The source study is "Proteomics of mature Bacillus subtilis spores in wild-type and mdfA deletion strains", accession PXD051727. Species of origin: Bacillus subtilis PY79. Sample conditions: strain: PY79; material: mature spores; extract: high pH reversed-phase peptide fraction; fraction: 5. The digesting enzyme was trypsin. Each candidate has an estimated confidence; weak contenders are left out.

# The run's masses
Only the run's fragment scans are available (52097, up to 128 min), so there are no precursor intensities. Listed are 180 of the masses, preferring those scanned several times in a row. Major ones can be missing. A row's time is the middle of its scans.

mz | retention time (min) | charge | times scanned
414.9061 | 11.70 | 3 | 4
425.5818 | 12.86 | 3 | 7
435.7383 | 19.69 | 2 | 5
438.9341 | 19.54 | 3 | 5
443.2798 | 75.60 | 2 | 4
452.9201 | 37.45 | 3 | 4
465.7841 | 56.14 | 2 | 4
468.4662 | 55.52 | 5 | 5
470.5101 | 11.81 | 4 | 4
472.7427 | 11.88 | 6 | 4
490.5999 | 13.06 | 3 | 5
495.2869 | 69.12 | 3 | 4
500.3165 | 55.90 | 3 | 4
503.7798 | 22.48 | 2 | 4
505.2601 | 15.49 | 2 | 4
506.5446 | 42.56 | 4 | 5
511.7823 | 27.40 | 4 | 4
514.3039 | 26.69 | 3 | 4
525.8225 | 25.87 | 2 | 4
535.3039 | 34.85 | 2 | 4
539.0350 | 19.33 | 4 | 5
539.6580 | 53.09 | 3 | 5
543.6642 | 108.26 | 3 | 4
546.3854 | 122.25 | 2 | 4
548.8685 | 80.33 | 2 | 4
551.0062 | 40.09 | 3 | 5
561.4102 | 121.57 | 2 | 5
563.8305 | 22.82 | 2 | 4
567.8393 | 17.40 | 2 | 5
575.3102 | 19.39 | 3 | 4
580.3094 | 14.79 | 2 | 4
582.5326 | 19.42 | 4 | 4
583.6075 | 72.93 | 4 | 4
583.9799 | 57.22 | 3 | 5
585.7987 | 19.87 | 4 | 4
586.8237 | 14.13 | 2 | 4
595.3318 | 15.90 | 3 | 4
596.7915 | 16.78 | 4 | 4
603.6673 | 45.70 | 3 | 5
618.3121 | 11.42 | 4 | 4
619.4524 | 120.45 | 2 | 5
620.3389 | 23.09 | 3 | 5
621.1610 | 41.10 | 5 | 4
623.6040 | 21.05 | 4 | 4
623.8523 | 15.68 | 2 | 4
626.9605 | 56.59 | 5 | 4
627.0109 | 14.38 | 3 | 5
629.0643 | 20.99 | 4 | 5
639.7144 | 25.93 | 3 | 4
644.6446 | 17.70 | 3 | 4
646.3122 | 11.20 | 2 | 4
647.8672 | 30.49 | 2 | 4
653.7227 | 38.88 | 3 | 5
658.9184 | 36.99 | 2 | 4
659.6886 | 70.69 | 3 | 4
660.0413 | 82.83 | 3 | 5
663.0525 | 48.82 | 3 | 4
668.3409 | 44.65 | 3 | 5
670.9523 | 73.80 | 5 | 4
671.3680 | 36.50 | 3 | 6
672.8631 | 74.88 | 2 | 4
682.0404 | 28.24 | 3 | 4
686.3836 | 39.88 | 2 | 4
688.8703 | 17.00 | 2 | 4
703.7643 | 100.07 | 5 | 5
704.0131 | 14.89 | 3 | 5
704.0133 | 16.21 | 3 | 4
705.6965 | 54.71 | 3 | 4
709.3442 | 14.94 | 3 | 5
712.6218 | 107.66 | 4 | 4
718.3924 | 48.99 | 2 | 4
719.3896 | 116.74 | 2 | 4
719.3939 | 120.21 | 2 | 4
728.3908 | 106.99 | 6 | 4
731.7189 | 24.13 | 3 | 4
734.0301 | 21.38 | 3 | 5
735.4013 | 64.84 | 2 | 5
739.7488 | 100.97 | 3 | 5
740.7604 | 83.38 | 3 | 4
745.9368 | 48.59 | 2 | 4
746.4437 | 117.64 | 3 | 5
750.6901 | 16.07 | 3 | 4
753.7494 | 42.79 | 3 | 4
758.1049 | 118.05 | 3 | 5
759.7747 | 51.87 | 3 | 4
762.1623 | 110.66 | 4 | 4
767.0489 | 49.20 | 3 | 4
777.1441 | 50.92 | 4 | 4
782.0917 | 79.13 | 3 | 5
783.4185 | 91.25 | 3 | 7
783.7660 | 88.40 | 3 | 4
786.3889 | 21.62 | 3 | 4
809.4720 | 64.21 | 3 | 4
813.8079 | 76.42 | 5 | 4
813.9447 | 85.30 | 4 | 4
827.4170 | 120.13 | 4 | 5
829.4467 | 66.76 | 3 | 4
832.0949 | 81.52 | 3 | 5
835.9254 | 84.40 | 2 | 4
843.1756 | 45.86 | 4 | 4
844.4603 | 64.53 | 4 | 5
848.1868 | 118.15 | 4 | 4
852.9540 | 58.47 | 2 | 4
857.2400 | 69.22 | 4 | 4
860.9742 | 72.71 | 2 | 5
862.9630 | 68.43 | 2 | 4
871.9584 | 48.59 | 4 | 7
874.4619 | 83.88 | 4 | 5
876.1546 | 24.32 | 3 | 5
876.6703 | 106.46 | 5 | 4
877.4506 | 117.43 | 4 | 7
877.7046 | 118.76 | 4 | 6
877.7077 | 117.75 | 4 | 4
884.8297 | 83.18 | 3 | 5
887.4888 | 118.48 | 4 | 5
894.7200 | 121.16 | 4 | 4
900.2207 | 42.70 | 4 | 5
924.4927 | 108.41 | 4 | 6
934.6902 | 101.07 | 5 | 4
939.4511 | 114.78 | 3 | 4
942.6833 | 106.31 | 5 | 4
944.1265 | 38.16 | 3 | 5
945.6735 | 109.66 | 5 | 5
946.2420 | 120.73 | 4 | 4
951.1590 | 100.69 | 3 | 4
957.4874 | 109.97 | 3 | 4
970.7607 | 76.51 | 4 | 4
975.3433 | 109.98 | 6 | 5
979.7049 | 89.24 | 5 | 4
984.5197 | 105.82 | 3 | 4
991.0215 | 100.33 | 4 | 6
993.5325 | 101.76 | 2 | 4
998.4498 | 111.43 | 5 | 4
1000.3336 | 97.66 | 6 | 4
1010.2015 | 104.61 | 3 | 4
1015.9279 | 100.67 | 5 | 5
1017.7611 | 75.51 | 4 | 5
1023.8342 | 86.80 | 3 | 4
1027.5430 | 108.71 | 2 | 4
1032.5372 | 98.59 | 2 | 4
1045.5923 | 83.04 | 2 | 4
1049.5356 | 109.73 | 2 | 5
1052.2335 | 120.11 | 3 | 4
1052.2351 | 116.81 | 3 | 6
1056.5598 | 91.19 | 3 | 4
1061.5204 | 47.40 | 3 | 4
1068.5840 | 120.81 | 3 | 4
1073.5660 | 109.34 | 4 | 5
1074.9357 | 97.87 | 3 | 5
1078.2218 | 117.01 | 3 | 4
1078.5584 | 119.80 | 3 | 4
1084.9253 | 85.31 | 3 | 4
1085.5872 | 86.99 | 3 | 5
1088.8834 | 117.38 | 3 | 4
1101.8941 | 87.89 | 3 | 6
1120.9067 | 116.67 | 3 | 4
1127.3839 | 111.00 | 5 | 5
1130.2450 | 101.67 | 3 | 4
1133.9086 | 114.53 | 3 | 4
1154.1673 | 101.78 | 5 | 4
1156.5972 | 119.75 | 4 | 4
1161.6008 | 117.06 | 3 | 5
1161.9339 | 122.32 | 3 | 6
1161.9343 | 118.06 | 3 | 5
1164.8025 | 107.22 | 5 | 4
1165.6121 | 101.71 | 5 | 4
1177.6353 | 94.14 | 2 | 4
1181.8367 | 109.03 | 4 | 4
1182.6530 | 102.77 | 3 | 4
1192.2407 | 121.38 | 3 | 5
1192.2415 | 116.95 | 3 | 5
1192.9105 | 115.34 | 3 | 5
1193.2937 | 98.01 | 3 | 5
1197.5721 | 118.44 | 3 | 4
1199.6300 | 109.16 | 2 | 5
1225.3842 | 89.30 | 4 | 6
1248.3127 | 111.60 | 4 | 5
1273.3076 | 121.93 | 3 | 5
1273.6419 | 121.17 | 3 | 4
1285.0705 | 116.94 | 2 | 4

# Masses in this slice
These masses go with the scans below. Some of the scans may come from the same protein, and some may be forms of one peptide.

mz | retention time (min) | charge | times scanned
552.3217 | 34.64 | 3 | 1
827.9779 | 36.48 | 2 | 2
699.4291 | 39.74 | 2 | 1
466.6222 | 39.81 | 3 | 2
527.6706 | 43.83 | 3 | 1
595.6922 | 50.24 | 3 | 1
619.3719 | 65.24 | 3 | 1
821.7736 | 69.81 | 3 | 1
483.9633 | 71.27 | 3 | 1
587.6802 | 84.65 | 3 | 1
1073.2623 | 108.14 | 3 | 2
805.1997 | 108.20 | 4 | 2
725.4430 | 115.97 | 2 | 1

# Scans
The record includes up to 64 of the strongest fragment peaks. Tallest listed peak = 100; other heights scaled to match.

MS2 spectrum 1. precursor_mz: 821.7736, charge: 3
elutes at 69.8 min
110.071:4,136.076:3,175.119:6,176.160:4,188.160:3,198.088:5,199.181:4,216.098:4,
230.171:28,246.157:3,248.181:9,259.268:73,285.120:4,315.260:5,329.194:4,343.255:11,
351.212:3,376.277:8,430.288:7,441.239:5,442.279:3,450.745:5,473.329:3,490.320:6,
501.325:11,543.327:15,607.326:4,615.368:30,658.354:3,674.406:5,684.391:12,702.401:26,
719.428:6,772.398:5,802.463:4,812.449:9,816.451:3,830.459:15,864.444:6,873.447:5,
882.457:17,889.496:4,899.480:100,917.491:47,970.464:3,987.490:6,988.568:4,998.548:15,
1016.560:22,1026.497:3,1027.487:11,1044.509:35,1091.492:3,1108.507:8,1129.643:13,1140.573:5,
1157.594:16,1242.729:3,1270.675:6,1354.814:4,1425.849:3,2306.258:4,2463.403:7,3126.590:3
What each peak is:
m/z 175.119: y1
m/z 198.088: int(SQ-H2O)
m/z 216.098: int(SQ)
m/z 230.171: intact tag
m/z 246.157: y2
m/z 315.260: a1
m/z 329.194: y3-CH4SO
m/z 343.255: b1
m/z 430.288: b2
m/z 442.279: y4-CH4SO
m/z 473.329: a3
m/z 501.325: b3
m/z 543.327: y5-CH4SO
m/z 607.326: y5
m/z 615.368: b4
m/z 658.354: y6-CH4SO
m/z 674.406: a5
m/z 684.391: b5-H2O
m/z 702.401: b5
m/z 772.398: y7-CH4SO
m/z 802.463: a6
m/z 812.449: b6-H2O
m/z 830.459: b6
m/z 873.447: y8-CH4SO
m/z 889.496: a7
m/z 899.480: b7-H2O
m/z 917.491: b7
m/z 987.490: y9-CH4SO
m/z 988.568: a8
m/z 998.548: b8-H2O
m/z 1016.560: b8
m/z 1044.509: y10-CH4SO
m/z 1091.492: y10-NH3
m/z 1108.507: y10
m/z 1129.643: b9
m/z 1157.594: y11-CH4SO
m/z 1242.729: b10
m/z 1270.675: y12-CH4SO
Call: (+229.16)-ISANSQSVLLIGNTNDTIM(+15.99)AR
Match probability: 99%
Lower-ranked matches: none found
Source protein: Putative ABC transporter substrate-binding lipoprotein YhfQ (yhfQ, C0SP94)

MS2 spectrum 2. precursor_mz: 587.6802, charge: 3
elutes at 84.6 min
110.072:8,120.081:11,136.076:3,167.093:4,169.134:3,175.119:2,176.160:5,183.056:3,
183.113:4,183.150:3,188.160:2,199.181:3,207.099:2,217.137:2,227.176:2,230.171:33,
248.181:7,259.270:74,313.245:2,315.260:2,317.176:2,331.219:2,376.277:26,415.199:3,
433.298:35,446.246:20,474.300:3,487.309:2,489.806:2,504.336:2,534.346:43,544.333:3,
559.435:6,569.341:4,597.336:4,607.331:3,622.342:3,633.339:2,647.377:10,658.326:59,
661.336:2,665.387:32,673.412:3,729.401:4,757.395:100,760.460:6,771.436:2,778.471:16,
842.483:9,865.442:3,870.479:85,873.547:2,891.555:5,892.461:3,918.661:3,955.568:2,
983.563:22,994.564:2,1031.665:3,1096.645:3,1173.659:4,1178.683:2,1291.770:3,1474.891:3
What each peak is:
m/z 199.181: int(II-CO)
m/z 227.176: int(II)
m/z 230.171: intact tag
m/z 331.219: b1
m/z 376.277: y1
m/z 433.298: y2
m/z 446.246: b2
m/z 534.346: y3
m/z 647.377: y4-H2O
m/z 658.326: b4
m/z 665.387: y4
m/z 729.401: a5
m/z 757.395: b5
m/z 760.460: y5-H2O
m/z 778.471: y5
m/z 842.483: a6
m/z 870.479: b6
m/z 873.547: y6-H2O
m/z 891.555: y6
m/z 955.568: a7
m/z 983.563: b7
m/z 1096.645: b8
Call: (+229.16)-TDPDVIILMTGK(+229.16)
Match probability: 99%
Lower-ranked matches: none found
Source protein: Putative ABC transporter substrate-binding lipoprotein YhfQ (yhfQ, C0SP94)

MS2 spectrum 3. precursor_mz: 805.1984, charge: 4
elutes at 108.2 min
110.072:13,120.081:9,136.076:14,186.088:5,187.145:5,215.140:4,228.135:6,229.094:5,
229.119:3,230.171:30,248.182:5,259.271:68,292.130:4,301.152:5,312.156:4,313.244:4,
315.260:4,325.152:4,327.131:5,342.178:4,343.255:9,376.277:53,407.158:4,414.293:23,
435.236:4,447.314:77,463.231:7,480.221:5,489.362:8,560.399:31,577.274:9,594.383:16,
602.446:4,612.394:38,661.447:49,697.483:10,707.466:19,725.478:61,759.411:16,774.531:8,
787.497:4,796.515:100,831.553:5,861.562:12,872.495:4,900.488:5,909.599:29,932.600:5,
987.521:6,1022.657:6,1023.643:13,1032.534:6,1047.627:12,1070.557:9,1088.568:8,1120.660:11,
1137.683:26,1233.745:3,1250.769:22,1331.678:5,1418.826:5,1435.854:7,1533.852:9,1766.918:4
What each peak is:
m/z 136.076: imm. Y
m/z 186.088: int(NA)
m/z 187.145: int(TI-CO)
m/z 215.140: int(TI)
m/z 228.135: int(LN)
m/z 229.094: int(NN)
m/z 229.119: int(ID)
m/z 230.171: intact tag
m/z 292.130: int(YQ)
m/z 315.260: a1
m/z 342.178: int(LNN)
m/z 343.255: b1
m/z 376.277: y1
m/z 407.158: int(DYQ)
m/z 414.293: b2
m/z 447.314: y2
m/z 560.399: y3
m/z 594.383: b4-H2O
m/z 612.394: b4
m/z 661.447: y4
m/z 697.483: a5
m/z 707.466: b5-H2O
m/z 725.478: b5
m/z 774.531: y5
m/z 796.515: b6
m/z 861.562: y6
m/z 909.599: b7
m/z 932.600: y7
m/z 1023.643: b8
m/z 1032.534: y17-NH3++
m/z 1047.627: y8
m/z 1120.660: b9-NH3
m/z 1137.683: b9
m/z 1233.745: b10-NH3
m/z 1250.769: b10
m/z 1418.826: b12-NH3
m/z 1435.854: b12
m/z 1533.852: b13-NH3
Call: (+229.16)-IAPTIALNNLNADYQDTIDASLTIAK(+229.16)
Match probability: 99%
Lower-ranked matches: none found
Source protein: Putative ABC transporter substrate-binding lipoprotein YhfQ (yhfQ, C0SP94)

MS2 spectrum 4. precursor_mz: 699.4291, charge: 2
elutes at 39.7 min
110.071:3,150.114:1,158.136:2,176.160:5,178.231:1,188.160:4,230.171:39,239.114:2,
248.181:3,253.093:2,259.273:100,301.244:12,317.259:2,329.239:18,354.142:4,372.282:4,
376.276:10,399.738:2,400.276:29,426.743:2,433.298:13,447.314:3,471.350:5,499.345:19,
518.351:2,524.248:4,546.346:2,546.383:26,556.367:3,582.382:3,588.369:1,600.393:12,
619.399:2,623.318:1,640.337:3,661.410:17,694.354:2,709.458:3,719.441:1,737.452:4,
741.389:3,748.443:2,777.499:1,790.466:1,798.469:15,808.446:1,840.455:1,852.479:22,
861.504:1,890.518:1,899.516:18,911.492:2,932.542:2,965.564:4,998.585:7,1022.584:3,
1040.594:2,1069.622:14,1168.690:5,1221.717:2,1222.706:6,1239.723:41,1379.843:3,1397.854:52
What each peak is:
m/z 110.071: imm. H
m/z 230.171: intact tag
m/z 239.114: int(TH)
m/z 253.093: int(HD)
m/z 301.244: a1
m/z 329.239: b1
m/z 354.142: int(THD)
m/z 372.282: a2
m/z 376.276: y1
m/z 399.738: y5++
m/z 400.276: b2
m/z 426.743: b6++
m/z 433.298: y2
m/z 471.350: a3
m/z 499.345: b3
m/z 546.383: y3
m/z 582.382: b4-H2O
m/z 600.393: b4
m/z 661.410: y4
m/z 709.458: a5
m/z 719.441: b5-H2O
m/z 737.452: b5
m/z 798.469: y5
m/z 852.479: b6
m/z 899.516: y6
m/z 965.564: b7
m/z 998.585: y7
m/z 1022.584: b8
m/z 1069.622: y8
m/z 1397.854: precursor
Call: (+229.16)-VAVTHDLGK(+229.16)
Match probability: 99%
Lower-ranked matches: none found
Source protein: Putative ABC transporter substrate-binding lipoprotein YhfQ (yhfQ, C0SP94)

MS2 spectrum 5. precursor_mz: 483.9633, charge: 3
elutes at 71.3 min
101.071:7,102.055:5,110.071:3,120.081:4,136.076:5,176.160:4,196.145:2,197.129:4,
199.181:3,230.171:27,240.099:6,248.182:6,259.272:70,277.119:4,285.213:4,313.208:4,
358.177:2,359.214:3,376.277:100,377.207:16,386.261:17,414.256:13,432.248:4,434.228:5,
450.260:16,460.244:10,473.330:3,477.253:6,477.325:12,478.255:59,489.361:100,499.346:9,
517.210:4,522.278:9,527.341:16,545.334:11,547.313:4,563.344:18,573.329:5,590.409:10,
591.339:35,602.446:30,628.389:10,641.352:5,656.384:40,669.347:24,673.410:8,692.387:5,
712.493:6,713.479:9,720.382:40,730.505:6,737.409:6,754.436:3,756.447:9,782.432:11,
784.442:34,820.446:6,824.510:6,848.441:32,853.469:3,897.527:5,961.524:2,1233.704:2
What each peak is:
m/z 101.071: imm. Q
m/z 102.055: imm. E
m/z 230.171: intact tag
m/z 376.277: y1
m/z 377.207: b1
m/z 414.256: b2-CH4SO
m/z 450.260: a2
m/z 460.244: b2-H2O
m/z 478.255: b2
m/z 489.361: y2
m/z 527.341: b3-CH4SO
m/z 563.344: a3
m/z 573.329: b3-H2O
m/z 591.339: b3
m/z 602.446: y3
m/z 656.384: b4-CH4SO
m/z 692.387: a4
m/z 712.493: y4-H2O
m/z 713.479: y4-NH3
m/z 720.382: b4
m/z 730.505: y4
m/z 784.442: b5-CH4SO
m/z 820.446: a5
m/z 848.441: b5
m/z 897.527: b6-CH4SO
m/z 961.524: b6
Call: (+229.16)-M(+15.99)TLEQLLK(+229.16)
Match probability: 99%
Lower-ranked matches: none found
Source protein: Putative ABC transporter substrate-binding lipoprotein YhfQ (yhfQ, C0SP94)

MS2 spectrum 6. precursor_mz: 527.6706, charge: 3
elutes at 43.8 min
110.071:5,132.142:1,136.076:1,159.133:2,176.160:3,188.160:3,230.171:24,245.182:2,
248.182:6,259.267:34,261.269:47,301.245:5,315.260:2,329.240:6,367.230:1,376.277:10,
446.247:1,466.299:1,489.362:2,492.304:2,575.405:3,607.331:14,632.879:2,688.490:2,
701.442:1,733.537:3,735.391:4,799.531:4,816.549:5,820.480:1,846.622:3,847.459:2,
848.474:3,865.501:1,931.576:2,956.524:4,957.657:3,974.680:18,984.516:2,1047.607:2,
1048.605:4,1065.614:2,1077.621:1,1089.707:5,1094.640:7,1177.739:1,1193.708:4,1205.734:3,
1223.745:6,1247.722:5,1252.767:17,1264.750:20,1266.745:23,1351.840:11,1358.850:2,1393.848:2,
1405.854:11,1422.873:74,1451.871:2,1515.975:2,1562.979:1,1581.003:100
What each peak is:
m/z 136.076: imm. Y
m/z 230.171: intact tag
m/z 301.245: a1
m/z 329.240: b1
m/z 376.277: y1
m/z 492.304: b2
m/z 607.331: b3
m/z 733.537: y2
m/z 735.391: b4
m/z 820.480: a5
m/z 846.622: y3
m/z 848.474: b5
m/z 957.657: y4-NH3
m/z 974.680: y4
m/z 1089.707: y5
m/z 1177.739: a6
m/z 1205.734: b6
m/z 1252.767: y6
m/z 1581.003: precursor
Call: (+229.16)-VYDQLK(+229.16)K(+229.16)
Match probability: 99%
Lower-ranked matches: none found
Source protein: Putative ABC transporter substrate-binding lipoprotein YhfQ (yhfQ, C0SP94)

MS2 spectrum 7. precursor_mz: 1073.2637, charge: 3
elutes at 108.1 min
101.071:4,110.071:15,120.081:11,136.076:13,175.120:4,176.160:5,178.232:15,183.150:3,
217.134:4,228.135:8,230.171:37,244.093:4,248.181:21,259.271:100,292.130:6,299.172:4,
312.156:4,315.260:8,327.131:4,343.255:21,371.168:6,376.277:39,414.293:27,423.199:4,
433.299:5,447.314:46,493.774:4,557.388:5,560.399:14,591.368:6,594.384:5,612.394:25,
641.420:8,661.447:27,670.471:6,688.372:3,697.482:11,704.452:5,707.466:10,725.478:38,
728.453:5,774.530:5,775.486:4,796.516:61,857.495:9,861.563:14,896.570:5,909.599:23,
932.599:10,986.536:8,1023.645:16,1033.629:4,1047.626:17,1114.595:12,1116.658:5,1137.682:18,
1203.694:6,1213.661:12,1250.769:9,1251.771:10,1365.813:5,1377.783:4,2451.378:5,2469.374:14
The same neutral mass as scan 3, at another charge and at about the same time. Shared peaks include scan 3's y1, y2, y3, y4, y5, y6, y7 and y8.
What each peak is:
m/z 101.071: imm. Q
m/z 136.076: imm. Y
m/z 228.135: int(LN)
m/z 230.171: intact tag
m/z 244.093: int(QD)
m/z 292.130: int(YQ)
m/z 299.172: int(ALN)
m/z 315.260: a1
m/z 343.255: b1
m/z 376.277: y1
m/z 414.293: b2
m/z 447.314: y2
m/z 560.399: y3
m/z 594.384: b4-H2O
m/z 612.394: b4
m/z 661.447: y4
m/z 697.482: a5
m/z 707.466: b5-H2O
m/z 725.478: b5
m/z 774.530: y5
m/z 796.516: b6
m/z 861.563: y6
m/z 909.599: b7
m/z 932.599: y7
m/z 1023.645: b8
m/z 1047.626: y8
m/z 1137.682: b9
m/z 1250.769: b10
m/z 1251.771: b10 isotope
Call: (+229.16)-IAPTIALNNLNADYQDTIDASLTIAK(+229.16)
Match probability: 99%
Lower-ranked matches: none found
Source protein: Putative ABC transporter substrate-binding lipoprotein YhfQ (yhfQ, C0SP94)

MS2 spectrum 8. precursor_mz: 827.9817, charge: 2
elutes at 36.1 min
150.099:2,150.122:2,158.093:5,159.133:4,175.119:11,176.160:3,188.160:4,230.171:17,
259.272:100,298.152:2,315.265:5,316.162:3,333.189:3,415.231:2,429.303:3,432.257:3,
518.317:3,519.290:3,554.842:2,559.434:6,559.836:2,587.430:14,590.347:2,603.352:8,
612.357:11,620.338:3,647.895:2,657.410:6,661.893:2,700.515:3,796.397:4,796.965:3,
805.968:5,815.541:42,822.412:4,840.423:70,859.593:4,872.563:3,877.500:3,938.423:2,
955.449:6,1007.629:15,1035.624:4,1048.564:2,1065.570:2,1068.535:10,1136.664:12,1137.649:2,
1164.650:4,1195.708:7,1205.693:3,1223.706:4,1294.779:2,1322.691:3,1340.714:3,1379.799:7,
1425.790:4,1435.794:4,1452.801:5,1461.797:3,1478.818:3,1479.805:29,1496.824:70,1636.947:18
What each peak is:
m/z 158.093: y1-NH3
m/z 175.119: y1
m/z 230.171: intact tag
m/z 316.162: y3-NH3
m/z 333.189: y3
m/z 415.231: y4-NH3
m/z 432.257: y4
m/z 518.317: b5++
m/z 519.290: y5
m/z 559.434: a1
m/z 559.836: b6-H2O++
m/z 587.430: b1
m/z 603.352: b7-H2O++
m/z 612.357: b7++
m/z 620.338: y6
m/z 661.893: b8++
m/z 700.515: b2
m/z 815.541: b3
m/z 822.412: y8-H2O
m/z 840.423: y8
m/z 872.563: b4
m/z 938.423: y9-NH3
m/z 955.449: y9
m/z 1007.629: a5
m/z 1035.624: b5
m/z 1068.535: y10
m/z 1136.664: b6
m/z 1195.708: a7
m/z 1205.693: b7-H2O
m/z 1223.706: b7
m/z 1379.799: b9
Call: (+229.16)-K(+229.16)IDGYTSVGTR
Match probability: 99%
Lower-ranked matches: none found
Source protein: Putative ABC transporter substrate-binding lipoprotein YhfQ (yhfQ, C0SP94)

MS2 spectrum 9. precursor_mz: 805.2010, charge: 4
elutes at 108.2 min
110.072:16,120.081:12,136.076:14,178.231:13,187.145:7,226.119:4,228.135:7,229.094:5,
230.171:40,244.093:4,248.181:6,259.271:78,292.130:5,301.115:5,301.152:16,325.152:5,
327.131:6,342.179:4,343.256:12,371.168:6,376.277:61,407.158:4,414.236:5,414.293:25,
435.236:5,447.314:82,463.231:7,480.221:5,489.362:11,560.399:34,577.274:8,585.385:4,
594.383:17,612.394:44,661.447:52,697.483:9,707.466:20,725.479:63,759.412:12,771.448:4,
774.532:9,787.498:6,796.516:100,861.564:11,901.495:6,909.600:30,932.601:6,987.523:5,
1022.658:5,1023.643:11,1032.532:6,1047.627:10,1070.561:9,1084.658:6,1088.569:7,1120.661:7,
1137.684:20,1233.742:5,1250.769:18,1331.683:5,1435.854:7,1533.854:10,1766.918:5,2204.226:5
The same neutral mass as scan 7, in a different charge state and at about the same time. Shared peaks include that scan's y1, y2, y3, y4, y5, y6, y7 and y8.
What each peak is:
m/z 136.076: imm. Y
m/z 228.135: int(LN)
m/z 229.094: int(NN)
m/z 230.171: intact tag
m/z 244.093: int(QD)
m/z 292.130: int(YQ)
m/z 301.115: int(NAD)
m/z 342.179: int(LNN)
m/z 343.256: b1
m/z 376.277: y1
m/z 407.158: int(DYQ)
m/z 414.293: b2
m/z 447.314: y2
m/z 560.399: y3
m/z 594.383: b4-H2O
m/z 612.394: b4
m/z 661.447: y4
m/z 697.483: a5
m/z 707.466: b5-H2O
m/z 725.479: b5
m/z 774.532: y5
m/z 796.516: b6
m/z 861.564: y6
m/z 909.600: b7
m/z 932.601: y7
m/z 1023.643: b8
m/z 1032.532: y17-NH3++
m/z 1047.627: y8
m/z 1120.661: b9-NH3
m/z 1137.684: b9
m/z 1233.742: b10-NH3
m/z 1250.769: b10
m/z 1435.854: b12
m/z 1533.854: b13-NH3
Call: (+229.16)-IAPTIALNNLNADYQDTIDASLTIAK(+229.16)
Match probability: 99%
Lower-ranked matches: none found
Source protein: Putative ABC transporter substrate-binding lipoprotein YhfQ (yhfQ, C0SP94)

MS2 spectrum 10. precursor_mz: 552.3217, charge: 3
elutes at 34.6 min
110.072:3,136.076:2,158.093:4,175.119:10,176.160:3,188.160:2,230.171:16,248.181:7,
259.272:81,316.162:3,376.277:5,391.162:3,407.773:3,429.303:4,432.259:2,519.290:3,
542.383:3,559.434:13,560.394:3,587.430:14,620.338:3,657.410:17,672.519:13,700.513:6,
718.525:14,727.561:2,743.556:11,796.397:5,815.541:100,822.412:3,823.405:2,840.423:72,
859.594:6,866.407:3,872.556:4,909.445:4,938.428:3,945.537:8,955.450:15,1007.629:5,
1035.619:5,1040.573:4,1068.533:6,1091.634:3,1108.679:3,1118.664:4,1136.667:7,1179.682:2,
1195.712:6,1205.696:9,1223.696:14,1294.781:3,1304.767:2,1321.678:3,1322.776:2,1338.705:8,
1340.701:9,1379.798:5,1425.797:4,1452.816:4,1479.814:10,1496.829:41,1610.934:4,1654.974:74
The same neutral mass as scan 8, at another charge. The peaks in common include scan 8's b9, y1, y4, y5, y6, y8, y9 and y10.
What each peak is:
m/z 136.076: imm. Y
m/z 158.093: y1-NH3
m/z 175.119: y1
m/z 230.171: intact tag
m/z 316.162: y3-NH3
m/z 432.259: y4
m/z 519.290: y5
m/z 559.434: a1
m/z 587.430: b1
m/z 620.338: y6
m/z 672.519: a2
m/z 700.513: b2
m/z 815.541: b3
m/z 822.412: y8-H2O
m/z 840.423: y8
m/z 872.556: b4
m/z 938.428: y9-NH3
m/z 955.450: y9
m/z 1007.629: a5
m/z 1035.619: b5
m/z 1068.533: y10
m/z 1108.679: a6
m/z 1118.664: b6-H2O
m/z 1136.667: b6
m/z 1195.712: a7
m/z 1205.696: b7-H2O
m/z 1223.696: b7
m/z 1294.781: a8
m/z 1304.767: b8-H2O
m/z 1322.776: b8
m/z 1379.798: b9
Call: (+229.16)-K(+229.16)IDGYTSVGTR
Match probability: 99%
Lower-ranked matches: none found
Source protein: Putative ABC transporter substrate-binding lipoprotein YhfQ (yhfQ, C0SP94)

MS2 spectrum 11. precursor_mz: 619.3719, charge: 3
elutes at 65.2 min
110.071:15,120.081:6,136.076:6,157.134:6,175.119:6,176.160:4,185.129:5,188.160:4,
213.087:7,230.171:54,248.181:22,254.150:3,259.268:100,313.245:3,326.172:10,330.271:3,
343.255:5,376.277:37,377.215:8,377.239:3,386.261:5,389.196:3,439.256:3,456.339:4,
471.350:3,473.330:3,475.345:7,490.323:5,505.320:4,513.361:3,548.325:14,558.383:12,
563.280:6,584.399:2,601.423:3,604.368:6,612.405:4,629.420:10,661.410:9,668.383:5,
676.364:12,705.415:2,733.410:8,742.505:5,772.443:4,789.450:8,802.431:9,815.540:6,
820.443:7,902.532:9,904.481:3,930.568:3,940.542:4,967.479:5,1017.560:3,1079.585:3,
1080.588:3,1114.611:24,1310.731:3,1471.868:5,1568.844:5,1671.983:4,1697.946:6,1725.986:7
What each peak is:
m/z 157.134: a2
m/z 175.119: y1
m/z 185.129: b2
m/z 230.171: intact tag
m/z 254.150: b3-H2O
m/z 377.215: y3
m/z 563.280: y5
m/z 676.364: y6
m/z 742.505: b5
m/z 789.450: y7
m/z 902.532: y8
m/z 1017.560: y9
m/z 1114.611: y10
m/z 1471.868: y11
m/z 1671.983: y13
m/z 1725.986: y14-NH3
Call: IASLK(+229.16)PDLIIADTTR
Match probability: 99%
Lower-ranked matches: none found
Source protein: Putative ABC transporter substrate-binding lipoprotein YhfQ (yhfQ, C0SP94)

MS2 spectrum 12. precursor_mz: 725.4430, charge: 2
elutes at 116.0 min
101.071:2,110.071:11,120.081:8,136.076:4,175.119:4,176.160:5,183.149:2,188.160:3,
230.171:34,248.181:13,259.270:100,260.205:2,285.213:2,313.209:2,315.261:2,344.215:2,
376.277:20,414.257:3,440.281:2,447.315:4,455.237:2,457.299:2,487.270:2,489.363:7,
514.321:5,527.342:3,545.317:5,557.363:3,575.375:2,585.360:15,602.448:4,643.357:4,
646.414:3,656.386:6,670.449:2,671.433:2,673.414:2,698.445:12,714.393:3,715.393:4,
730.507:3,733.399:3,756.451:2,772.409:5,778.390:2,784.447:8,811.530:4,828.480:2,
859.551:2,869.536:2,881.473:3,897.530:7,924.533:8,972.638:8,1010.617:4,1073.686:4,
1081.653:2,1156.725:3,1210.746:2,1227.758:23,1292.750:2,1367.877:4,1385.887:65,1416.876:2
Same neutral mass as scan 5, at another charge, but 45 min later. The peaks in common include that scan's y1, y2, y3 and y4.
What each peak is:
m/z 101.071: imm. Q
m/z 230.171: intact tag
m/z 376.277: y1
m/z 414.257: b2-CH4SO
m/z 489.363: y2
m/z 527.342: b3-CH4SO
m/z 602.448: y3
m/z 656.386: b4-CH4SO
m/z 730.507: y4
m/z 784.447: b5-CH4SO
m/z 859.551: y5
m/z 897.530: b6-CH4SO
m/z 972.638: y6
m/z 1010.617: b7-CH4SO
m/z 1073.686: y7
Call: (+229.16)-M(+15.99)TLEQLLK(+229.16)
Match probability: 90%
Lower-ranked matches: none found
Source protein: Putative ABC transporter substrate-binding lipoprotein YhfQ (yhfQ, C0SP94)

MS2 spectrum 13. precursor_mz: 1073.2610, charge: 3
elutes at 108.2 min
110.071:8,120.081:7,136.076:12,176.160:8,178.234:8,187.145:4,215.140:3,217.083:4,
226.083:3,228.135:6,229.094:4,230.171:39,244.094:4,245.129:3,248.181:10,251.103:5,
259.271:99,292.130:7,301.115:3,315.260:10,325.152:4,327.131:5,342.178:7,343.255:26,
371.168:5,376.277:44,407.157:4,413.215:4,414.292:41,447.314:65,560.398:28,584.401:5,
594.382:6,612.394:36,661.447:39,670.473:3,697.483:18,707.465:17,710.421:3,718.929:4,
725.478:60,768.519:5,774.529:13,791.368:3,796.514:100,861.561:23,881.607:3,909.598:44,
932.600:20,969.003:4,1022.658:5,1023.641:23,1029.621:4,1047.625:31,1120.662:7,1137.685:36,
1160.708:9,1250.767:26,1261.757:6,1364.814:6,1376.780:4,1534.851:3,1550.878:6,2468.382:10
The same neutral mass as scan 3, in a different charge state and at about the same time. Shared peaks include that scan's y1, y2, y3, y4, y5, y6, y7 and y8.
What each peak is:
m/z 136.076: imm. Y
m/z 187.145: int(TI-CO)
m/z 215.140: int(TI)
m/z 217.083: int(DT)
m/z 228.135: int(LN)
m/z 229.094: int(NN)
m/z 230.171: intact tag
m/z 244.094: int(QD)
m/z 292.130: int(YQ)
m/z 301.115: int(NAD)
m/z 315.260: a1
m/z 342.178: int(LNN)
m/z 343.255: b1
m/z 376.277: y1
m/z 407.157: int(DYQ)
m/z 413.215: int(ALNN)
m/z 414.292: b2
m/z 447.314: y2
m/z 560.398: y3
m/z 584.401: a4
m/z 594.382: b4-H2O
m/z 612.394: b4
m/z 661.447: y4
m/z 697.483: a5
m/z 707.465: b5-H2O
m/z 725.478: b5
m/z 768.519: a6
m/z 774.529: y5
m/z 796.514: b6
m/z 861.561: y6
m/z 881.607: a7
m/z 909.598: b7
m/z 932.600: y7
m/z 1023.641: b8
m/z 1029.621: y8-H2O
m/z 1047.625: y8
m/z 1120.662: b9-NH3
m/z 1137.685: b9
m/z 1160.708: y9
m/z 1250.767: b10
m/z 1261.757: y10
m/z 1364.814: b11
m/z 1376.780: y11
m/z 1550.878: b13
Call: (+229.16)-IAPTIALNNLNADYQDTIDASLTIAK(+229.16)
Match probability: 99%
Lower-ranked matches: none found
Source protein: Putative ABC transporter substrate-binding lipoprotein YhfQ (yhfQ, C0SP94)

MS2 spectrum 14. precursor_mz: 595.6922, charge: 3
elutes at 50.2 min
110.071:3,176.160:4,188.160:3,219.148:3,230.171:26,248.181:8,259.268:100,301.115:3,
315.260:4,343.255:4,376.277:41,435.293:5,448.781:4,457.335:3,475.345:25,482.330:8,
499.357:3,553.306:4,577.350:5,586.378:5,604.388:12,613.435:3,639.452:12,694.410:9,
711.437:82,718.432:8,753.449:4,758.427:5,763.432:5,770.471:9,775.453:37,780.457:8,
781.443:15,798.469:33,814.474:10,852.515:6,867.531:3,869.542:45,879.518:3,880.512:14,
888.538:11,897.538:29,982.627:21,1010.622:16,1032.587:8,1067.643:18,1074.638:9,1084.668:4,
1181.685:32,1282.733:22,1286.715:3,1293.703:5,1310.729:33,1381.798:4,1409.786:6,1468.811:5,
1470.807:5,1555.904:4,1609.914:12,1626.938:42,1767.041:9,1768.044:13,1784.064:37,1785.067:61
What each peak is: none
Call: no reliable match

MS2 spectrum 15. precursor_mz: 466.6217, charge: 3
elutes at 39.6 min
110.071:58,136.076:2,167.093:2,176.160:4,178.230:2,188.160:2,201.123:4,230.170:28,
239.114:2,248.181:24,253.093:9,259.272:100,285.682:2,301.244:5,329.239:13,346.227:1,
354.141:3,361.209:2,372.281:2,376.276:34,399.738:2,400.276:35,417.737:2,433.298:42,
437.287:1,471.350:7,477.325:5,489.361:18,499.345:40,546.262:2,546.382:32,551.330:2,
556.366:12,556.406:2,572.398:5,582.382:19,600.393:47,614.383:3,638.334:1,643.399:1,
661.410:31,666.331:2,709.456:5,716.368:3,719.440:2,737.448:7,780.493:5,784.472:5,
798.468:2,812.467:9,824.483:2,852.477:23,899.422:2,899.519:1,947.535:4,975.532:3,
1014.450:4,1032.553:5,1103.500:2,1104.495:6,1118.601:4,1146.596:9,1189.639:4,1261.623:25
Same neutral mass as scan 4, in a different charge state and at about the same time. Recurring here: that scan's b6, y1, y2, y3, y4, y5, y5++ and y6.
What each peak is:
m/z 110.071: imm. H
m/z 201.123: int(VT)
m/z 230.170: intact tag
m/z 239.114: int(TH)
m/z 253.093: int(HD)
m/z 301.244: a1
m/z 329.239: b1
m/z 354.141: int(THD)
m/z 372.281: a2
m/z 376.276: y1
m/z 399.738: y5++
m/z 400.276: b2
m/z 417.737: b6-H2O++
m/z 433.298: y2
m/z 471.350: a3
m/z 499.345: b3
m/z 546.382: y3
m/z 572.398: a4
m/z 582.382: b4-H2O
m/z 600.393: b4
m/z 643.399: y4-H2O
m/z 661.410: y4
m/z 709.456: a5
m/z 719.440: b5-H2O
m/z 737.448: b5
m/z 798.468: y5
m/z 824.483: a6
m/z 852.477: b6
m/z 899.519: y6
Call: (+229.16)-VAVTHDLGK(+229.16)
Match probability: 99%
Lower-ranked matches: none found
Source protein: Putative ABC transporter substrate-binding lipoprotein YhfQ (yhfQ, C0SP94)

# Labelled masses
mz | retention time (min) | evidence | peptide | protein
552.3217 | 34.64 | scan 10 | (+229.16)-K(+229.16)IDGYTSVGTR | yhfQ
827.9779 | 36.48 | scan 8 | (+229.16)-K(+229.16)IDGYTSVGTR | yhfQ
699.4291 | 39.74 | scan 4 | (+229.16)-VAVTHDLGK(+229.16) | yhfQ
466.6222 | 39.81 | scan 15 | (+229.16)-VAVTHDLGK(+229.16) | yhfQ
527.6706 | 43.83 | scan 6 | (+229.16)-VYDQLK(+229.16)K(+229.16) | yhfQ
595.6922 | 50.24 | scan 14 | unassigned | -
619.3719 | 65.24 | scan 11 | IASLK(+229.16)PDLIIADTTR | yhfQ
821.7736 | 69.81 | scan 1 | (+229.16)-ISANSQSVLLIGNTNDTIM(+15.99)AR | yhfQ
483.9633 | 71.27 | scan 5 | (+229.16)-M(+15.99)TLEQLLK(+229.16) | yhfQ
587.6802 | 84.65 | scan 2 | (+229.16)-TDPDVIILMTGK(+229.16) | yhfQ
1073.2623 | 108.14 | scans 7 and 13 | (+229.16)-IAPTIALNNLNADYQDTIDASLTIAK(+229.16) | yhfQ
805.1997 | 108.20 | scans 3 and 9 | (+229.16)-IAPTIALNNLNADYQDTIDASLTIAK(+229.16) | yhfQ
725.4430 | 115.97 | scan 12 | (+229.16)-M(+15.99)TLEQLLK(+229.16) | yhfQ

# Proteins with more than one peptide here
- Scans 1, 2, 3, 4, 5, 6, 7, 8, 9, 10, 11, 12, 13 and 15: 8 peptides of Putative ABC transporter substrate-binding lipoprotein YhfQ (yhfQ, C0SP94). These scans cover residues 34-42, 90-100, 108-122, 126-158, 184-204 and 242-261 of its 323 residues.